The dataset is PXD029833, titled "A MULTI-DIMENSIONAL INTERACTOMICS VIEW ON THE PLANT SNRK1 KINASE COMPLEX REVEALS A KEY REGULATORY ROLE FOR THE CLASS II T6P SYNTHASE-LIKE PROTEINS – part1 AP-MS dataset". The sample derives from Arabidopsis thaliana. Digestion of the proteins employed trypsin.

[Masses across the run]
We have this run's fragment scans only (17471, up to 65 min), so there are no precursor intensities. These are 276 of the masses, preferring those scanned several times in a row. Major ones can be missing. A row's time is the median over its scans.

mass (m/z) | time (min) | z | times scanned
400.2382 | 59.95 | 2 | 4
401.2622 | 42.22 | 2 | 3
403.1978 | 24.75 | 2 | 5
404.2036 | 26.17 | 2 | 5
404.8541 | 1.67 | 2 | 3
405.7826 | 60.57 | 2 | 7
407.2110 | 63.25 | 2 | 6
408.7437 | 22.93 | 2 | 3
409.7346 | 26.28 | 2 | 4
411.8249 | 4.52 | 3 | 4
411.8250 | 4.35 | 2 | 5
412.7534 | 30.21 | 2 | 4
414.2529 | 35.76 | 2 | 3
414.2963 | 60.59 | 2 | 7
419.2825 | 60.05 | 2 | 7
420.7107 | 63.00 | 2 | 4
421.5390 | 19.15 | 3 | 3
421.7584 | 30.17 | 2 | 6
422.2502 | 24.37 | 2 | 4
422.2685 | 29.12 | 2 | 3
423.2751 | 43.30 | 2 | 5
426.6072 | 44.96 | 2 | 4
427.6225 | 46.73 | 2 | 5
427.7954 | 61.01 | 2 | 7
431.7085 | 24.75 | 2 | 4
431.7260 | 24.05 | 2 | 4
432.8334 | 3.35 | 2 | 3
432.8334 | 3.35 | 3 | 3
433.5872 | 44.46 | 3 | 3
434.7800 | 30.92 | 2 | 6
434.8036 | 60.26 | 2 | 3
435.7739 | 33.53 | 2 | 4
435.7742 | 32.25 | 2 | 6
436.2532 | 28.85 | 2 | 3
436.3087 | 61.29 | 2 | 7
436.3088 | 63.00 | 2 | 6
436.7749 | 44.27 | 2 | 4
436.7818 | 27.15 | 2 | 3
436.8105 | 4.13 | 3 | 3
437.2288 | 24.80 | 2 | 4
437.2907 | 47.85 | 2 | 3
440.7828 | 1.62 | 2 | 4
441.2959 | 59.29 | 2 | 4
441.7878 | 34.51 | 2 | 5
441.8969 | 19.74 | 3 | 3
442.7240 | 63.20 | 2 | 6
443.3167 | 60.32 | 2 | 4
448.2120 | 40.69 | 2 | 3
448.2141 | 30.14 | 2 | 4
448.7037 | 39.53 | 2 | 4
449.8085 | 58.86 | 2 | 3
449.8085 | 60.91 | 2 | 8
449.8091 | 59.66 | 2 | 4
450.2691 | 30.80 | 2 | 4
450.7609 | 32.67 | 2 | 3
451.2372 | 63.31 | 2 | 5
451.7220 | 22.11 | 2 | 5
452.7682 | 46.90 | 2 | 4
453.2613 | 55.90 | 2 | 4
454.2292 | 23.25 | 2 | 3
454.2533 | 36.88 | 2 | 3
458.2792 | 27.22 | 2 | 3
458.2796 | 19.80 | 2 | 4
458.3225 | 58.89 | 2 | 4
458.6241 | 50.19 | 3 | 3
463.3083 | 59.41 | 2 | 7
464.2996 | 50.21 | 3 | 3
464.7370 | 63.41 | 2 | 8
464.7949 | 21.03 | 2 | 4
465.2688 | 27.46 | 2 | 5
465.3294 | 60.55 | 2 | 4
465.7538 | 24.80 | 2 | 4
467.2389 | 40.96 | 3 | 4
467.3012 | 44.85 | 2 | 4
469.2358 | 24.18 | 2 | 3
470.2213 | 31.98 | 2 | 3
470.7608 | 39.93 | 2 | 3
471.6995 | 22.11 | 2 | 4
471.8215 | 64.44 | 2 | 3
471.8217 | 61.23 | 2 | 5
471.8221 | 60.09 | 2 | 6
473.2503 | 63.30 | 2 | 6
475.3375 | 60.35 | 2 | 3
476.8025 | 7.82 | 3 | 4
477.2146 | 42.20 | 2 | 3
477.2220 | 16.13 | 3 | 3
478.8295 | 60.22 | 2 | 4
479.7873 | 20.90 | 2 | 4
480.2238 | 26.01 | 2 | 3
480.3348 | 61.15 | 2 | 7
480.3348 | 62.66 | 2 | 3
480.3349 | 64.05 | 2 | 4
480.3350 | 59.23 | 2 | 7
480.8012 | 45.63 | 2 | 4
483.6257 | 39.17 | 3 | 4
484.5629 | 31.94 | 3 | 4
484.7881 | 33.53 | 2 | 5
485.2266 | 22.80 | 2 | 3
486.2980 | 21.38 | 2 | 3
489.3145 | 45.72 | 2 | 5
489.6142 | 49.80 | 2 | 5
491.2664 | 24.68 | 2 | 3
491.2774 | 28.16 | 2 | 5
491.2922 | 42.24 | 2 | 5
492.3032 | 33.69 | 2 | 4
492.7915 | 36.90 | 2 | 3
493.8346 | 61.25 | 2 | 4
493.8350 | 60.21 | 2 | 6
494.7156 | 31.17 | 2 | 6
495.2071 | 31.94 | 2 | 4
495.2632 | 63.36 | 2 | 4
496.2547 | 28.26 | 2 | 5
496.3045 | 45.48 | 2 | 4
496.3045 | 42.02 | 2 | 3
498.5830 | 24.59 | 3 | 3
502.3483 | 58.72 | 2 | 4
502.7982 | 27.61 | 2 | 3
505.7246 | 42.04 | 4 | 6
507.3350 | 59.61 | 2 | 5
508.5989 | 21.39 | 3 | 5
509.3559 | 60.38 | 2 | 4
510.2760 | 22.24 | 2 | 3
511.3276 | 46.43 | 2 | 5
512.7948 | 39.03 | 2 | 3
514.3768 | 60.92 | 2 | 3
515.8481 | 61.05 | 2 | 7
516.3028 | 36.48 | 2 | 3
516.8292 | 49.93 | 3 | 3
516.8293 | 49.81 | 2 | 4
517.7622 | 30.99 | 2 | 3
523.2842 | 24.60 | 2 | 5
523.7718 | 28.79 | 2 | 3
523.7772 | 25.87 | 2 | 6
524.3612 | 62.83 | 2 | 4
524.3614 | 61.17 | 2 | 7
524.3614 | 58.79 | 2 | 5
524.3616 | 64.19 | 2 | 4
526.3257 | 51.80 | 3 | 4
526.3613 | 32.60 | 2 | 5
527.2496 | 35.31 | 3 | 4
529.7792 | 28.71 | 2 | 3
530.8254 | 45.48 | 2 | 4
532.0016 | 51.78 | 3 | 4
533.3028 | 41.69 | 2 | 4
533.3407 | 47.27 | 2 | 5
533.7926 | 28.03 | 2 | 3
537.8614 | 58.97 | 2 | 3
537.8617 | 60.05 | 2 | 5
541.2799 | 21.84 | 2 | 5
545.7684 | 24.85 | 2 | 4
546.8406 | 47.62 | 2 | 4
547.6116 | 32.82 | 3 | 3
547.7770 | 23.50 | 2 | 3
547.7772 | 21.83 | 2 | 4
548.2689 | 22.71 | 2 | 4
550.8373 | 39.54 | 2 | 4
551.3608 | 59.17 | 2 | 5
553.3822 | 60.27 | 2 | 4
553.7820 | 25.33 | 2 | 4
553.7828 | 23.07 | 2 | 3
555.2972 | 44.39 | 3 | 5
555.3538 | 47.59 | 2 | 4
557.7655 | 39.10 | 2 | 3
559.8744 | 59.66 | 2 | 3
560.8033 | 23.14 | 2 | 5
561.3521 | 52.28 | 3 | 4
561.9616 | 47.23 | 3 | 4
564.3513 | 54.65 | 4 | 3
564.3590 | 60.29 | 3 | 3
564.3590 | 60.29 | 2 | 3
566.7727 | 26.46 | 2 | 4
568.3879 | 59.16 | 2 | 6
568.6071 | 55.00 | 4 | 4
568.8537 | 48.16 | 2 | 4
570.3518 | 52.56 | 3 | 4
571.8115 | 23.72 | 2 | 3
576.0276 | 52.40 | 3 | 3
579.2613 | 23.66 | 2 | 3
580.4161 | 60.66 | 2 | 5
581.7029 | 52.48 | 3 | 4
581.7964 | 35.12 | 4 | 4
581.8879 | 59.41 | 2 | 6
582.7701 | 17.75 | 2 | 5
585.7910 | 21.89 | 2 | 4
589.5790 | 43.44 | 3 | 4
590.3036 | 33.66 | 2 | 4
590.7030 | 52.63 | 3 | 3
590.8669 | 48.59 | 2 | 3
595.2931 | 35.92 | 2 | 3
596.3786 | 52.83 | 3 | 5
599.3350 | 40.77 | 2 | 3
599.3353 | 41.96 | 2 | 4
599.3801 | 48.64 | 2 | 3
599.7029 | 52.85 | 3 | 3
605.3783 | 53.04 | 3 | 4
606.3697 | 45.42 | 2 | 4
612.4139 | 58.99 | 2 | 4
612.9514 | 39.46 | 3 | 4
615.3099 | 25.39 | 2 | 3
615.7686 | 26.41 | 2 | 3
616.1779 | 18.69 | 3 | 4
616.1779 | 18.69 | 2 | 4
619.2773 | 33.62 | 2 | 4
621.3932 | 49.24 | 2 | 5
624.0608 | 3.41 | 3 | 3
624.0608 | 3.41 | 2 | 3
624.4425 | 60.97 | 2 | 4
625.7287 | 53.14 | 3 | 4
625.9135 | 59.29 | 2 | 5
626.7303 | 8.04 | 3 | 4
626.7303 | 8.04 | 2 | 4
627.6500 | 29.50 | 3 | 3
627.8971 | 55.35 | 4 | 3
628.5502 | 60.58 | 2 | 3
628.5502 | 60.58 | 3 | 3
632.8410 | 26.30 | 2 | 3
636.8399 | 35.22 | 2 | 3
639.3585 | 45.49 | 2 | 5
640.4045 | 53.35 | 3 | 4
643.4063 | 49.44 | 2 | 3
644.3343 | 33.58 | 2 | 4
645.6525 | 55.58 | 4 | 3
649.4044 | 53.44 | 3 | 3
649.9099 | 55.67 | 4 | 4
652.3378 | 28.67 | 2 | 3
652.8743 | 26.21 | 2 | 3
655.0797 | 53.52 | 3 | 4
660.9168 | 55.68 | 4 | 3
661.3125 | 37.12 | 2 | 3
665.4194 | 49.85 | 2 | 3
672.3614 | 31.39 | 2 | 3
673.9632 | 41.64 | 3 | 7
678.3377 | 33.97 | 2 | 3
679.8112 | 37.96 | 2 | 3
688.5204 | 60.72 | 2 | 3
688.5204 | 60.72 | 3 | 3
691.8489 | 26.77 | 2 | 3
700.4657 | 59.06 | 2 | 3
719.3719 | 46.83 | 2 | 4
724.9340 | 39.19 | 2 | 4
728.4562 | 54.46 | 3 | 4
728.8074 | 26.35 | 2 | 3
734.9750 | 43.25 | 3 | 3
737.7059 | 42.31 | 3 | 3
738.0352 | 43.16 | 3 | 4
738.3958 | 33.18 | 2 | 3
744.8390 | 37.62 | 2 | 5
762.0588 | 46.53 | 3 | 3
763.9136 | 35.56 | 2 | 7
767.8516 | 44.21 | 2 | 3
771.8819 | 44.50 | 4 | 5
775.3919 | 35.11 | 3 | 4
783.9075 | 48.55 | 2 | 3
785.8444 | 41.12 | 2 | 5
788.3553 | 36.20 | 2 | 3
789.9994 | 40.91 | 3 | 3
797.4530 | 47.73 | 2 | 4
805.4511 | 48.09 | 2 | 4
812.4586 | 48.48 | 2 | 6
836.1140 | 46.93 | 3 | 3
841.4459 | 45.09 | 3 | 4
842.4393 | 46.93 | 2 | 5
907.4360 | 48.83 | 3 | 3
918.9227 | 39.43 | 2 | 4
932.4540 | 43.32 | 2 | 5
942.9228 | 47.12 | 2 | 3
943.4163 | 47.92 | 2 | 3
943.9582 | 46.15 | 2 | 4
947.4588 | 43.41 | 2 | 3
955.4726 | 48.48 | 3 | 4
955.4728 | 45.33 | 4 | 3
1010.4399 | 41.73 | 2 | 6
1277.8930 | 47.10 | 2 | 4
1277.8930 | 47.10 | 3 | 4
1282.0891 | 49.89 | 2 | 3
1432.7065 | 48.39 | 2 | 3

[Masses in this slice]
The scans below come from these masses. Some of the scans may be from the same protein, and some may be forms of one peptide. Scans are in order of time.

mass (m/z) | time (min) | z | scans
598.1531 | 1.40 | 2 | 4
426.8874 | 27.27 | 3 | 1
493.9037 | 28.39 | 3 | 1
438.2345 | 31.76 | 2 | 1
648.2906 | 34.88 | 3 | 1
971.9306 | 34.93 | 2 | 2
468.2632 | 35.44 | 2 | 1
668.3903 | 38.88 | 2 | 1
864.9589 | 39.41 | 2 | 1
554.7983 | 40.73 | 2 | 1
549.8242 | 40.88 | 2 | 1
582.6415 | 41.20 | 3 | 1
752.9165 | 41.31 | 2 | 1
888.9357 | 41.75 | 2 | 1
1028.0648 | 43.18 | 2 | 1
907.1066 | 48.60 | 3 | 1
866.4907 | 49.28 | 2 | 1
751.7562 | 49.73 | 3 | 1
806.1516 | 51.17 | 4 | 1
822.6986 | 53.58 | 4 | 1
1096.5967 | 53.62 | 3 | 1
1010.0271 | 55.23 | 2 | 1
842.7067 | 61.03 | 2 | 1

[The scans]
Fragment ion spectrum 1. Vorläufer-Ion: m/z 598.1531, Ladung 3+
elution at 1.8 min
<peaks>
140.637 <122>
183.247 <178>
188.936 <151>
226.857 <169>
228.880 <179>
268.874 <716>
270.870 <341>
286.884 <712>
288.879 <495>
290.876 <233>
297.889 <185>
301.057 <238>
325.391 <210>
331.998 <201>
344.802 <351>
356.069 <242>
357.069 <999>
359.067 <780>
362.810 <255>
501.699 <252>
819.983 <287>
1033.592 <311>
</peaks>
Peptide: none found

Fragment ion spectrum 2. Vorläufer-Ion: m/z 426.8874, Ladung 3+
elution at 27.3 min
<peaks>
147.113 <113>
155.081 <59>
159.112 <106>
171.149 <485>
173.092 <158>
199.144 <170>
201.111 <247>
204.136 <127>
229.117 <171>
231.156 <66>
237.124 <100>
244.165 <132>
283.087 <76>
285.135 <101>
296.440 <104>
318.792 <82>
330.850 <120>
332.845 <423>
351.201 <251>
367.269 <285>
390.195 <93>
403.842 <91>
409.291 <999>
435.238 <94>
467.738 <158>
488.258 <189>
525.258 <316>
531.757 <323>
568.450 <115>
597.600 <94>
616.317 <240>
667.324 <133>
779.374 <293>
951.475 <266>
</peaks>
Peptide: VVEATYQHFGK - high
Source protein: 2,4-dienoyl-CoA reductase [(3E)-enoyl-CoA-producing] (AXX17_At3g12850, A0A178V7H2)
Fragment ions:
147.113 → y1+
204.136 → y2+
351.201 → y3+
488.258 → y4+
616.317 → y5+
779.374 → y6+
390.195 → y6++
951.475 → y8+
199.144 → b2+
531.757 → y9-H2O++
171.149 → a2+

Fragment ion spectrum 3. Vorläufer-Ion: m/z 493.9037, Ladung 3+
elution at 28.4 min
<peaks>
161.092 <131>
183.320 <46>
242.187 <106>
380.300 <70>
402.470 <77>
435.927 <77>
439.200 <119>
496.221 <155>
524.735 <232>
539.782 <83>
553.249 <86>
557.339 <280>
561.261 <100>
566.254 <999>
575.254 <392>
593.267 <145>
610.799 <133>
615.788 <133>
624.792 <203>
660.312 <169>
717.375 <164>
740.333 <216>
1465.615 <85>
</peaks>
Peptide: SRDYAFHNGTVAAA - high
Source protein: FCS-Like Zinc finger 1 (FLZ1, Q9FGQ9)
Fragment ions:
161.092 → y2+
593.267 → b5+
740.333 → b6+
439.200 → b7++
496.221 → b8++
524.735 → b9++
575.254 → b10++
624.792 → b11++
660.312 → b12++
566.254 → b10-H2O++
615.788 → b11-H2O++

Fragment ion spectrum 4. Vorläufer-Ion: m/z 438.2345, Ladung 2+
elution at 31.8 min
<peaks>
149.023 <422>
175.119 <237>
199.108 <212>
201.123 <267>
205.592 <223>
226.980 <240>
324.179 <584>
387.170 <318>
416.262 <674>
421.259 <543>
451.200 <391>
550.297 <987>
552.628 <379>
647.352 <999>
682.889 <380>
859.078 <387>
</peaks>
Peptide: LDPEFVR - fairly high
Source protein: Phosphomethylpyrimidine synthase, chloroplastic (THIC, O82392)
Fragment ions:
175.119 → y1+
421.259 → y3+
550.297 → y4+
647.352 → y5+
324.179 → y5++
201.123 → a2+

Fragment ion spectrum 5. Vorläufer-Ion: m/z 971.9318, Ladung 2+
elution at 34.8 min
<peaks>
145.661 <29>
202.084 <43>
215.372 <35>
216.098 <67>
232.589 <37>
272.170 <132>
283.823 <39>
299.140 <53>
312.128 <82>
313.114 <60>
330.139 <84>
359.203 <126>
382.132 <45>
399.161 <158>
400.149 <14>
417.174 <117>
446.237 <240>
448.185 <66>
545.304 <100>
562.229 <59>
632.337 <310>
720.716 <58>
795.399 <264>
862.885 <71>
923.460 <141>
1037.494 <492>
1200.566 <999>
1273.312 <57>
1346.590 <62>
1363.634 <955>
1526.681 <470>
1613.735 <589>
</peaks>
Peptide: NSQSYYYNQYSVSSPR - high
Source protein: FCS-Like Zinc finger 1 (FLZ1, Q9FGQ9)
Fragment ions:
272.170 → y2+
359.203 → y3+
446.237 → y4+
545.304 → y5+
632.337 → y6+
795.399 → y7+
923.460 → y8+
1037.494 → y9+
1200.566 → y10+
1363.634 → y11+
1526.681 → y12+
1613.735 → y13+
202.084 → b2+
330.139 → b3+
417.174 → b4+
1346.590 → y11-NH3+
862.885 → y14-NH3++
312.128 → b3-H2O+
313.114 → b3-NH3+
399.161 → b4-H2O+
400.149 → b4-NH3+
562.229 → b5-H2O+
216.098 → int(SQ)

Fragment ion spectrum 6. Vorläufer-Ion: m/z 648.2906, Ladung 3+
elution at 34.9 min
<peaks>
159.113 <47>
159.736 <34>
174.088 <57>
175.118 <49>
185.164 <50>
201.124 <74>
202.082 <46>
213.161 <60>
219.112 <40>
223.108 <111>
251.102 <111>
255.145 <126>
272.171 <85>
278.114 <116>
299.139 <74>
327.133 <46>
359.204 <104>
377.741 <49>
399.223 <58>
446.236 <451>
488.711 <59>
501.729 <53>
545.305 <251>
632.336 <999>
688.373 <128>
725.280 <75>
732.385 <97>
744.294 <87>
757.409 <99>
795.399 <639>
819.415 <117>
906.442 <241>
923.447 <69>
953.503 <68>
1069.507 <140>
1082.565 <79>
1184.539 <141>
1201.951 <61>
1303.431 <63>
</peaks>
Same neutral mass as scan 5, at another charge and at about the same time. Shared peaks include that scan's b2+, y2+, y3+, y4+, y5+, y6+ and y7+.
Peptide: NSQSYYYNQYSVSSPR - high
Source protein: FCS-Like Zinc finger 1 (FLZ1, Q9FGQ9)
Fragment ions:
175.118 → y1+
272.171 → y2+
359.204 → y3+
446.236 → y4+
545.305 → y5+
632.336 → y6+
795.399 → y7+
202.082 → b2+
255.145 → y2-NH3+
174.088 → a2+
223.108 → int(SY-CO)
251.102 → int(SY)
278.114 → int(YN)
299.139 → int(YY-CO)
327.133 → int(YY)

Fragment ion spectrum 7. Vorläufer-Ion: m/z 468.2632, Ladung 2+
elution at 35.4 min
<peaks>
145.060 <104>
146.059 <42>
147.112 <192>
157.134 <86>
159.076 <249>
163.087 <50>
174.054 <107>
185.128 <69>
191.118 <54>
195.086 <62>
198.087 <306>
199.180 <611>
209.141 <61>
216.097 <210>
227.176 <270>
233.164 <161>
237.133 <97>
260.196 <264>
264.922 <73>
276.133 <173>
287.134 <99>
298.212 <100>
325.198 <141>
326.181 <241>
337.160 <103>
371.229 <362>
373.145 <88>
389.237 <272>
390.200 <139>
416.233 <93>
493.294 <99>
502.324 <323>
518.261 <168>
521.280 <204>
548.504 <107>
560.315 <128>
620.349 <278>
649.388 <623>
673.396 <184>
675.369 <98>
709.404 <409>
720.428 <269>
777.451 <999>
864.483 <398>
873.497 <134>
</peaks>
Peptide: ASGAFIELK - high
Source protein: Uncharacterized protein (A0MDK9)
Fragment ions:
147.112 → y1+
260.196 → y2+
389.237 → y3+
502.324 → y4+
649.388 → y5+
325.198 → y5++
720.428 → y6+
777.451 → y7+
864.483 → y8+
159.076 → b2+
216.097 → b3+
287.134 → b4+
371.229 → y3-H2O+
198.087 → b3-H2O+
145.060 → int(SG)
276.133 → int(GAF)
390.200 → int(FIE)

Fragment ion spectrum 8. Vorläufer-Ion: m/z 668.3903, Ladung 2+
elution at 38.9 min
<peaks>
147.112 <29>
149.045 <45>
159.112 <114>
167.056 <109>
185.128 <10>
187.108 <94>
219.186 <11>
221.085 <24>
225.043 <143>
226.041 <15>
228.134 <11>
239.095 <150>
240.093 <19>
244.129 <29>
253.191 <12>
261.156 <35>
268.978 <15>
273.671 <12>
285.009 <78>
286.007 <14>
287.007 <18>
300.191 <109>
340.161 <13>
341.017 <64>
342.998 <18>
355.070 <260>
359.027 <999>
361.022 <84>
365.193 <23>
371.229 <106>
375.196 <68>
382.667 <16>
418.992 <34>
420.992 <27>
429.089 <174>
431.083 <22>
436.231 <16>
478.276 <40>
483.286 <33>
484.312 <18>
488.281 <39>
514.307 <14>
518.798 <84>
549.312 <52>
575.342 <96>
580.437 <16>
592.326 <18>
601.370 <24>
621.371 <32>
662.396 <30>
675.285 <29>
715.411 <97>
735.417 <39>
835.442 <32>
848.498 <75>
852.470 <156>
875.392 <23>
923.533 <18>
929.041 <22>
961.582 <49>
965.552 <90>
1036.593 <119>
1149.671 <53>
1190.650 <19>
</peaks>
Peptide: SVIALHNLINNK - high
Source protein: 26S proteasome non-ATPase regulatory subunit 7 homolog A (RPN8A, O24412)
Fragment ions:
147.112 → y1+
261.156 → y2+
375.196 → y3+
488.281 → y4+
601.370 → y5+
715.411 → y6+
852.470 → y7+
965.552 → y8+
483.286 → y8++
1036.593 → y9+
518.798 → y9++
1149.671 → y10+
575.342 → y10++
187.108 → b2+
300.191 → b3+
371.229 → b4+
484.312 → b5+
621.371 → b6+
735.417 → b7+
848.498 → b8+
961.582 → b9+
244.129 → y2-NH3+
835.442 → y7-NH3+
159.112 → a2+
365.193 → int(LHN)
436.231 → int(ALHN)
478.276 → int(LHNL)

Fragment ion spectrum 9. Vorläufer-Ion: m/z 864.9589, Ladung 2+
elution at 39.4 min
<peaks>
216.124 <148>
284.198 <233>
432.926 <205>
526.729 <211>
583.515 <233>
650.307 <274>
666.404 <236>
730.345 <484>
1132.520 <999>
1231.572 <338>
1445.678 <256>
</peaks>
Peptide: VAILTVSDTVSAGAGPDR - low
Source protein: Molybdopterin biosynthesis protein CNX1 (CNX1, Q39054), if the peptide is right
Fragment ions:
730.345 → y8+
1132.520 → y12+
1231.572 → y13+
284.198 → b3+

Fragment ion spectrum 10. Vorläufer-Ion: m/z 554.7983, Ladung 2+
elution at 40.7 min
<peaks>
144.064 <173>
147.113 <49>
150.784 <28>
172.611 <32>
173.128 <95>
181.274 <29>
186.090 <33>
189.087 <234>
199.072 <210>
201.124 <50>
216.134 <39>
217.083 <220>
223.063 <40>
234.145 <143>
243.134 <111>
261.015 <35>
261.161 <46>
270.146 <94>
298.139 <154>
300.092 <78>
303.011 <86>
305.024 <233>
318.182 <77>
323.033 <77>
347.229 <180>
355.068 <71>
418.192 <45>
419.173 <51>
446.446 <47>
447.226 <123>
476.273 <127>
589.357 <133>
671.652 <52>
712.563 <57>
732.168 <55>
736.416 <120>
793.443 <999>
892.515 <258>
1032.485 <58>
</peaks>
Peptide: DTVGFLEISK - high
Source protein: hypothetical protein (At2g35605, A0A178VYP2)
Fragment ions:
147.113 → y1+
234.145 → y2+
347.229 → y3+
476.273 → y4+
589.357 → y5+
793.443 → y7+
892.515 → y8+
217.083 → b2+
216.134 → y2-H2O+
199.072 → b2-H2O+
298.139 → b3-H2O+
189.087 → a2+
173.128 → int(TV-CO)
201.124 → int(TV)
243.134 → int(LE)
261.161 → int(FL)
318.182 → int(GFL)
447.226 → int(GFLE)

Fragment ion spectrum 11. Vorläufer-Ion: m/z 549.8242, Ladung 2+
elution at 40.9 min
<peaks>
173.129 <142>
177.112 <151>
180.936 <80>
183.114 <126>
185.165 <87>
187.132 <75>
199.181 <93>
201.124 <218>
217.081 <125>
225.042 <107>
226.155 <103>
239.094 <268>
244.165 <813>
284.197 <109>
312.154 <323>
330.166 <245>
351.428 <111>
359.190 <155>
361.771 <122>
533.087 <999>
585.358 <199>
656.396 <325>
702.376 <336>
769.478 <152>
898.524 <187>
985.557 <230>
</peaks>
Peptide: LSELALIDPK - high
Source protein: BZIP domain-containing protein (At1g06070, A0A178WMD0)
Fragment ions:
244.165 → y2+
359.190 → y3+
585.358 → y5+
656.396 → y6+
769.478 → y7+
898.524 → y8+
985.557 → y9+
201.124 → b2+
330.166 → b3+
226.155 → y2-H2O+
183.114 → b2-H2O+
312.154 → b3-H2O+
173.129 → a2+
217.081 → int(SE)

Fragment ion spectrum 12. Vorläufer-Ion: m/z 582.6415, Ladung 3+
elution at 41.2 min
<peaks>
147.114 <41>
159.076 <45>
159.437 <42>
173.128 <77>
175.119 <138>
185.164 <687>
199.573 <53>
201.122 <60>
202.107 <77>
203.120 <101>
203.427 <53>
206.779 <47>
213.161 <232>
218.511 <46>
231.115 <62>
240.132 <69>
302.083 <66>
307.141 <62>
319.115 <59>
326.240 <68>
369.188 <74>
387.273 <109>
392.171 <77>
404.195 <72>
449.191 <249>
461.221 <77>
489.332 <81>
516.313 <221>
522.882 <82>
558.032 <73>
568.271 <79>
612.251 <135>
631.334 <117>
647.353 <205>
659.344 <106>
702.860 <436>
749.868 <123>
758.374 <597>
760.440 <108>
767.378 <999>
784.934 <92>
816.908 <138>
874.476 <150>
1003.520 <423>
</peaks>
Peptide: LVESGEKENLMELVR - high
Source protein: Transcription and mRNA export factor ENY2 (ENY2, Q6NQ54)
Fragment ions:
175.119 → y1+
387.273 → y3+
516.313 → y4+
647.353 → y5+
760.440 → y6+
874.476 → y7+
1003.520 → y8+
659.344 → y11++
702.860 → y12++
767.378 → y13++
816.908 → y14++
213.161 → b2+
758.374 → y13-H2O++
185.164 → a2+

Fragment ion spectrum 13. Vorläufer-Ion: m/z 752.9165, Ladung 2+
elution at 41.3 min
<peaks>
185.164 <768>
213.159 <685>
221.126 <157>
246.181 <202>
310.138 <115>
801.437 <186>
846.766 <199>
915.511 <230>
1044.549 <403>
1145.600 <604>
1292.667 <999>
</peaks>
Peptide: IVFTEEQEALVVK - fairly high
Source protein: Anaerobic nitrite reductase AHB1 (AHB1, O24520)
Fragment ions:
246.181 → y2+
915.511 → y8+
1044.549 → y9+
1145.600 → y10+
1292.667 → y11+
213.159 → b2+
185.164 → a2+

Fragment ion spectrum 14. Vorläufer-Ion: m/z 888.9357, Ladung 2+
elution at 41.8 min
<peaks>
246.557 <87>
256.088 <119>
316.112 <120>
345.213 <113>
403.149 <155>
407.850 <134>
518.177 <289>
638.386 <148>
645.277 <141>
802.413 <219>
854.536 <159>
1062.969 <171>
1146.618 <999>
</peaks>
Peptide: DSAEDIPGSSFNLVPTK - fairly high
Source protein: Nuclear pore complex protein NUP1 (NUP1, Q9CAF4)
Fragment ions:
345.213 → y3+
1146.618 → y11+
403.149 → b4+
518.177 → b5+
256.088 → b3-H2O+
316.112 → int(AED)

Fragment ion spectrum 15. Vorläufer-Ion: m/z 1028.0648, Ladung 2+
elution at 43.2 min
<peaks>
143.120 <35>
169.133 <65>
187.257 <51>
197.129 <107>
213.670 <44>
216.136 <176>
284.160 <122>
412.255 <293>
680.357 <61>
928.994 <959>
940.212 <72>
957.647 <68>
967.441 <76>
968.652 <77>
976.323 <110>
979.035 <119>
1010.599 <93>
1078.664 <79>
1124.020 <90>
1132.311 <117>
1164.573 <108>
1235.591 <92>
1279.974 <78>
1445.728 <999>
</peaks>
Peptide: VVPVSKPLANFIGENEVSR - low
Source protein: hypothetical protein (At2g35605, A0A178VYP2), if the peptide is right
Fragment ions:
1164.573 → y10+
1235.591 → y11+
1445.728 → y13+
928.994 → y17++
169.133 → int(VP-CO)
197.129 → int(VP)
216.136 → int(SK)
284.160 → int(PVS)
412.255 → int(PVSK)

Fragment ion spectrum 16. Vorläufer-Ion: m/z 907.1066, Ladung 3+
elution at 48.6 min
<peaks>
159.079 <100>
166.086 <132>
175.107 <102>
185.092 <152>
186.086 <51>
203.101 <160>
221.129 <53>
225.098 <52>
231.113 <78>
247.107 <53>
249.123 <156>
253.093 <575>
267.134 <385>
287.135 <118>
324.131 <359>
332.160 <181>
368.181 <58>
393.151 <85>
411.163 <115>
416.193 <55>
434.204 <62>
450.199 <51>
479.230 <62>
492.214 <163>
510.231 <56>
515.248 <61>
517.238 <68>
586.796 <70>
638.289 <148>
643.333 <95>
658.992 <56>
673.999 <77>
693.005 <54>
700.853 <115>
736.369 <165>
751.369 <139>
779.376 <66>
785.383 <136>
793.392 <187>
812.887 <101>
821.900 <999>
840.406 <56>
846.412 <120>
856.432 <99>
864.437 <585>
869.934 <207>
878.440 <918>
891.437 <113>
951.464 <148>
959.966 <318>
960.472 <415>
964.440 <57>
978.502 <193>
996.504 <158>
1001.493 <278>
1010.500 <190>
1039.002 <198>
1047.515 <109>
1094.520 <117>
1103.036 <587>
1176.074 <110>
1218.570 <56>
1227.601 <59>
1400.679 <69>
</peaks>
Peptide: DHASVQLNIGHLDANGLYTGQFTTF - high
Source protein: Small ribosomal subunit protein eS21y (RPS21C, Q3E902) (or a close relative)
Fragment ions:
166.086 → y1+
267.134 → y2+
368.181 → y3+
515.248 → y4+
964.440 → y8+
253.093 → b2+
324.131 → b3+
411.163 → b4+
510.231 → b5+
638.289 → b6+
751.369 → b7+
978.502 → b9+
586.796 → b11++
643.333 → b12++
1400.679 → b13+
700.853 → b13++
736.369 → b14++
793.392 → b15++
821.900 → b16++
878.440 → b17++
959.966 → b18++
1010.500 → b19++
1039.002 → b20++
1103.036 → b21++
249.123 → y2-H2O+
393.151 → b4-H2O+
492.214 → b5-H2O+
812.887 → b16-H2O++
869.934 → b17-NH3++
951.464 → b18-NH3++
1001.493 → b19-H2O++
1094.520 → b21-NH3++
1218.570 → b23-NH3++
225.098 → a2+
175.107 → int(TT-CO)
185.092 → int(TT-H2O)
186.086 → int(AN)
203.101 → int(TT)
287.135 → int(TGQ)
434.204 → int(TGQF)
450.199 → int(YTGQ)
960.472 → b18++ isotope

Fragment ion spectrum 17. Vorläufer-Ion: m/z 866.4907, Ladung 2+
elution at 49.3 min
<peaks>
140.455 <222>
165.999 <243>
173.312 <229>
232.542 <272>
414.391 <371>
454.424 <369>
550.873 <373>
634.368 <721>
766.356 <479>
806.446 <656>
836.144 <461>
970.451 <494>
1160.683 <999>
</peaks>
Peptide: IGASEIGLLATAGVTMVK with an M+1 precursor - low
Source protein: Molybdopterin biosynthesis protein CNX1 (CNX1, Q39054), if the peptide is right
Fragment ions:
634.368 → y6+
806.446 → y8+
1160.683 → y12+

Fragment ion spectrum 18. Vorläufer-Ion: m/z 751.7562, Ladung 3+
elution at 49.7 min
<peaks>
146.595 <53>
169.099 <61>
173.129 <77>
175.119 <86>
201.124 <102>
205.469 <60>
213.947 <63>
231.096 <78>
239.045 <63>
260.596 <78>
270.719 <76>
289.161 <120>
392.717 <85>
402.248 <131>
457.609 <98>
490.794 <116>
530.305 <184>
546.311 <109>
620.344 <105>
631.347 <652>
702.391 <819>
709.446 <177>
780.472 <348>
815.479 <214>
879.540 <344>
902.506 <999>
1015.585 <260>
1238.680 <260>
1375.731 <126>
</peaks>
Peptide: IRAPLSAAVTEEISLATQLNR - high
Source protein: hypothetical protein (At1g27090, A0A178W3A8)
Fragment ions:
175.119 → y1+
289.161 → y2+
402.248 → y3+
530.305 → y4+
631.347 → y5+
702.391 → y6+
815.479 → y7+
902.506 → y8+
1015.585 → y9+
709.446 → b7+
780.472 → b8+
879.540 → b9+
490.794 → b10++
1238.680 → b12+
546.311 → b11-H2O++
169.099 → int(AP)
173.129 → int(LS-CO)
201.124 → int(LS)
231.096 → int(TE)

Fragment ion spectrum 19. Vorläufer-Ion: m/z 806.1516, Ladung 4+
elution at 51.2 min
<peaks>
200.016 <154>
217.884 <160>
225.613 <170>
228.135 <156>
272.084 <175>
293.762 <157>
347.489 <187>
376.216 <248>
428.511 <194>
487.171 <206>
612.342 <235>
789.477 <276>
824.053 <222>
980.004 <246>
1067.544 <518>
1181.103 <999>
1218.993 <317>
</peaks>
Peptide: DSSSGGGSIINISATLHYTASWYQIHVSAAK - low
Source protein: 2,4-dienoyl-CoA reductase [(3E)-enoyl-CoA-producing] (AXX17_At3g12850, A0A178V7H2), if the peptide is right
Fragment ions:
376.216 → y4+
612.342 → y6+
1067.544 → y19++
1181.103 → y21++
980.004 → y17-NH3++
272.084 → b3-H2O+
228.135 → int(IN)

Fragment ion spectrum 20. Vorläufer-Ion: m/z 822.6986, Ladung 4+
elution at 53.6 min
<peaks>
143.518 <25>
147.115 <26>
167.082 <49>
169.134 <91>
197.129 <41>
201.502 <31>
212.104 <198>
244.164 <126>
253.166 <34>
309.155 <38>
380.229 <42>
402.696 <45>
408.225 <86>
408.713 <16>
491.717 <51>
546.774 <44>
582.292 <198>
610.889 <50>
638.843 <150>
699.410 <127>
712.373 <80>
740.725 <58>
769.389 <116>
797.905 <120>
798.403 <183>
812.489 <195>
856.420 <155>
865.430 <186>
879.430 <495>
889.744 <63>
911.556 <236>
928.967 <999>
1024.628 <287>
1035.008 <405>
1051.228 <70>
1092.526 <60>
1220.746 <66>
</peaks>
Peptide: LRENDLDVHALFNGYVPNPVLVIIDVQPK - high
Source protein: 26S proteasome non-ATPase regulatory subunit 7 homolog A (RPN8A, O24412) (or a close relative)
Fragment ions:
147.115 → y1+
244.164 → y2+
699.410 → y6+
812.489 → y7+
911.556 → y8+
1024.628 → y9+
1220.746 → y11+
610.889 → y11++
856.420 → b7+
1092.526 → b9+
546.774 → b9++
582.292 → b10++
638.843 → b11++
712.373 → b12++
769.389 → b13++
797.905 → b14++
879.430 → b15++
928.967 → b16++
253.166 → b2-NH3+
169.134 → int(VP-CO)
197.129 → int(VP)
212.104 → int(PN)
309.155 → int(PNP)
408.225 → int(VPNP)
798.403 → b14++ isotope

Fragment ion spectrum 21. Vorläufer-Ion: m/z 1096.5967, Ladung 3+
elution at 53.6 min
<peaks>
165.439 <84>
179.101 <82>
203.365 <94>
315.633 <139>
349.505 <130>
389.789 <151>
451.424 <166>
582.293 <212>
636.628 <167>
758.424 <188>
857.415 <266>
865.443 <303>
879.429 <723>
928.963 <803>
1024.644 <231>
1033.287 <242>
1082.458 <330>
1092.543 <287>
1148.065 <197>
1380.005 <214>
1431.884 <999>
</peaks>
The same neutral mass as scan 20, at another charge and at about the same time. The peaks in common include scan 20's b9+, b10++, b15++, b16++ and y9+.
Peptide: LRENDLDVHALFNGYVPNPVLVIIDVQPK - low
Source protein: 26S proteasome non-ATPase regulatory subunit 7 homolog A (RPN8A, O24412) (or a close relative), if the peptide is right
Fragment ions:
1024.644 → y9+
1431.884 → y13+
1092.543 → b9+
582.293 → b10++
879.429 → b15++
928.963 → b16++

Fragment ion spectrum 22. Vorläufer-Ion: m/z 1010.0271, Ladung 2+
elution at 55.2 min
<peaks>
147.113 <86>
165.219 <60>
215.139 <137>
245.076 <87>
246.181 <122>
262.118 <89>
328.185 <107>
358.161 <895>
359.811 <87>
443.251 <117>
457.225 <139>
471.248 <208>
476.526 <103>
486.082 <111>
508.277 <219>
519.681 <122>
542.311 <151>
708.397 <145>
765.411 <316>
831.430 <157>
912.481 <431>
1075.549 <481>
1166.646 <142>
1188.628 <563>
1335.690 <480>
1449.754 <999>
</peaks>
Peptide: LEDLVNFLYFGSLFDVK - high
Source protein: hypothetical protein (At1g27090, A0A178W3A8)
Fragment ions:
147.113 → y1+
246.181 → y2+
508.277 → y4+
708.397 → y6+
765.411 → y7+
912.481 → y8+
1075.549 → y9+
1188.628 → y10+
1335.690 → y11+
1449.754 → y12+
358.161 → b3+
471.248 → b4+
831.430 → b7+
215.139 → a2+
443.251 → a4+
245.076 → int(ED)
262.118 → int(NF)
328.185 → int(DLV)

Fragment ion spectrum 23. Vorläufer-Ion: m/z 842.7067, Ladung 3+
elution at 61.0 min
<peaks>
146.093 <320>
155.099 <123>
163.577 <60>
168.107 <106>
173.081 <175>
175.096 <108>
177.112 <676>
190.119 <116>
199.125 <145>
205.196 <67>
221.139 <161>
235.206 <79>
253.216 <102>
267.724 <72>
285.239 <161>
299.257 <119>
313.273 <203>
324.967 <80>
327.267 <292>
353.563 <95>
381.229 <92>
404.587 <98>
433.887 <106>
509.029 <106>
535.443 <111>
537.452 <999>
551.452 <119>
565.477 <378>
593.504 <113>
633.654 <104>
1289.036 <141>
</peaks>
Peptide: unknown

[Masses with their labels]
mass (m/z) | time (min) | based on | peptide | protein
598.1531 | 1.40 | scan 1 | not assigned | -
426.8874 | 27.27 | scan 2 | VVEATYQHFGK | 2,4-dienoyl-CoA reductase [(3E)-enoyl-CoA-producing] (A0A178V7H2)
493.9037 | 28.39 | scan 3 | SRDYAFHNGTVAAA | FLZ1
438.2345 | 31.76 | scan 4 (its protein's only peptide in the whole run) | LDPEFVR | THIC (rests on one peptide)
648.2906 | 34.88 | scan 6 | NSQSYYYNQYSVSSPR | FLZ1
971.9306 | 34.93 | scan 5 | NSQSYYYNQYSVSSPR | FLZ1
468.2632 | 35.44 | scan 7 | ASGAFIELK | Uncharacterized protein (A0MDK9)
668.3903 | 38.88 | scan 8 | SVIALHNLINNK | RPN8A
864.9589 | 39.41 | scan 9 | VAILTVSDTVSAGAGPDR (uncertain) | CNX1, if the peptide is right
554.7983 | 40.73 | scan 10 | DTVGFLEISK | hypothetical protein (A0A178VYP2)
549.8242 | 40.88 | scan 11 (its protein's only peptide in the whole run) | LSELALIDPK | BZIP domain-containing protein (A0A178WMD0) (rests on one peptide)
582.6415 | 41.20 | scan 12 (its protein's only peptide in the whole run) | LVESGEKENLMELVR | ENY2 (rests on one peptide)
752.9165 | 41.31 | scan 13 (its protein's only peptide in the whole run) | IVFTEEQEALVVK | AHB1 (rests on one peptide)
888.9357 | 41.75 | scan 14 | DSAEDIPGSSFNLVPTK | NUP1
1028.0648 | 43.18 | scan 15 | VVPVSKPLANFIGENEVSR (uncertain) | hypothetical protein (A0A178VYP2), if the peptide is right
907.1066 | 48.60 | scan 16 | DHASVQLNIGHLDANGLYTGQFTTF | RPS21C (or a close relative)
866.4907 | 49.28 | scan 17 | IGASEIGLLATAGVTMVK with an M+1 precursor (uncertain) | CNX1, if the peptide is right
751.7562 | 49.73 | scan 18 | IRAPLSAAVTEEISLATQLNR | hypothetical protein (A0A178W3A8)
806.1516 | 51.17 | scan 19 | DSSSGGGSIINISATLHYTASWYQIHVSAAK (uncertain) | 2,4-dienoyl-CoA reductase [(3E)-enoyl-CoA-producing] (A0A178V7H2), if the peptide is right
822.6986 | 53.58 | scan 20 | LRENDLDVHALFNGYVPNPVLVIIDVQPK | RPN8A (or a close relative)
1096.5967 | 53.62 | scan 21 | LRENDLDVHALFNGYVPNPVLVIIDVQPK (uncertain) | RPN8A (or a close relative), if the peptide is right
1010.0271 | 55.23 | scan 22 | LEDLVNFLYFGSLFDVK | hypothetical protein (A0A178W3A8)
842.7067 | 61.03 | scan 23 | not assigned | -

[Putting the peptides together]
- Scans 3, 5 and 6: 2 peptides of FCS-Like Zinc finger 1 (FLZ1, Q9FGQ9). These scans cover residues 63-78 and 164-177 of its 177 residues.
- Scans 8 and 20: 2 peptides of 26S proteasome non-ATPase regulatory subunit 7 homolog A (RPN8A, O24412). These scans cover residues 108-136 and 276-287 of its 308 residues. 1 of the peptides could also come from a close relative. Scan 21 may belong here too.
- Scans 18 and 22: 2 peptides of hypothetical protein (At1g27090, A0A178W3A8). These scans cover residues 69-89 and 119-135 of its 420 residues.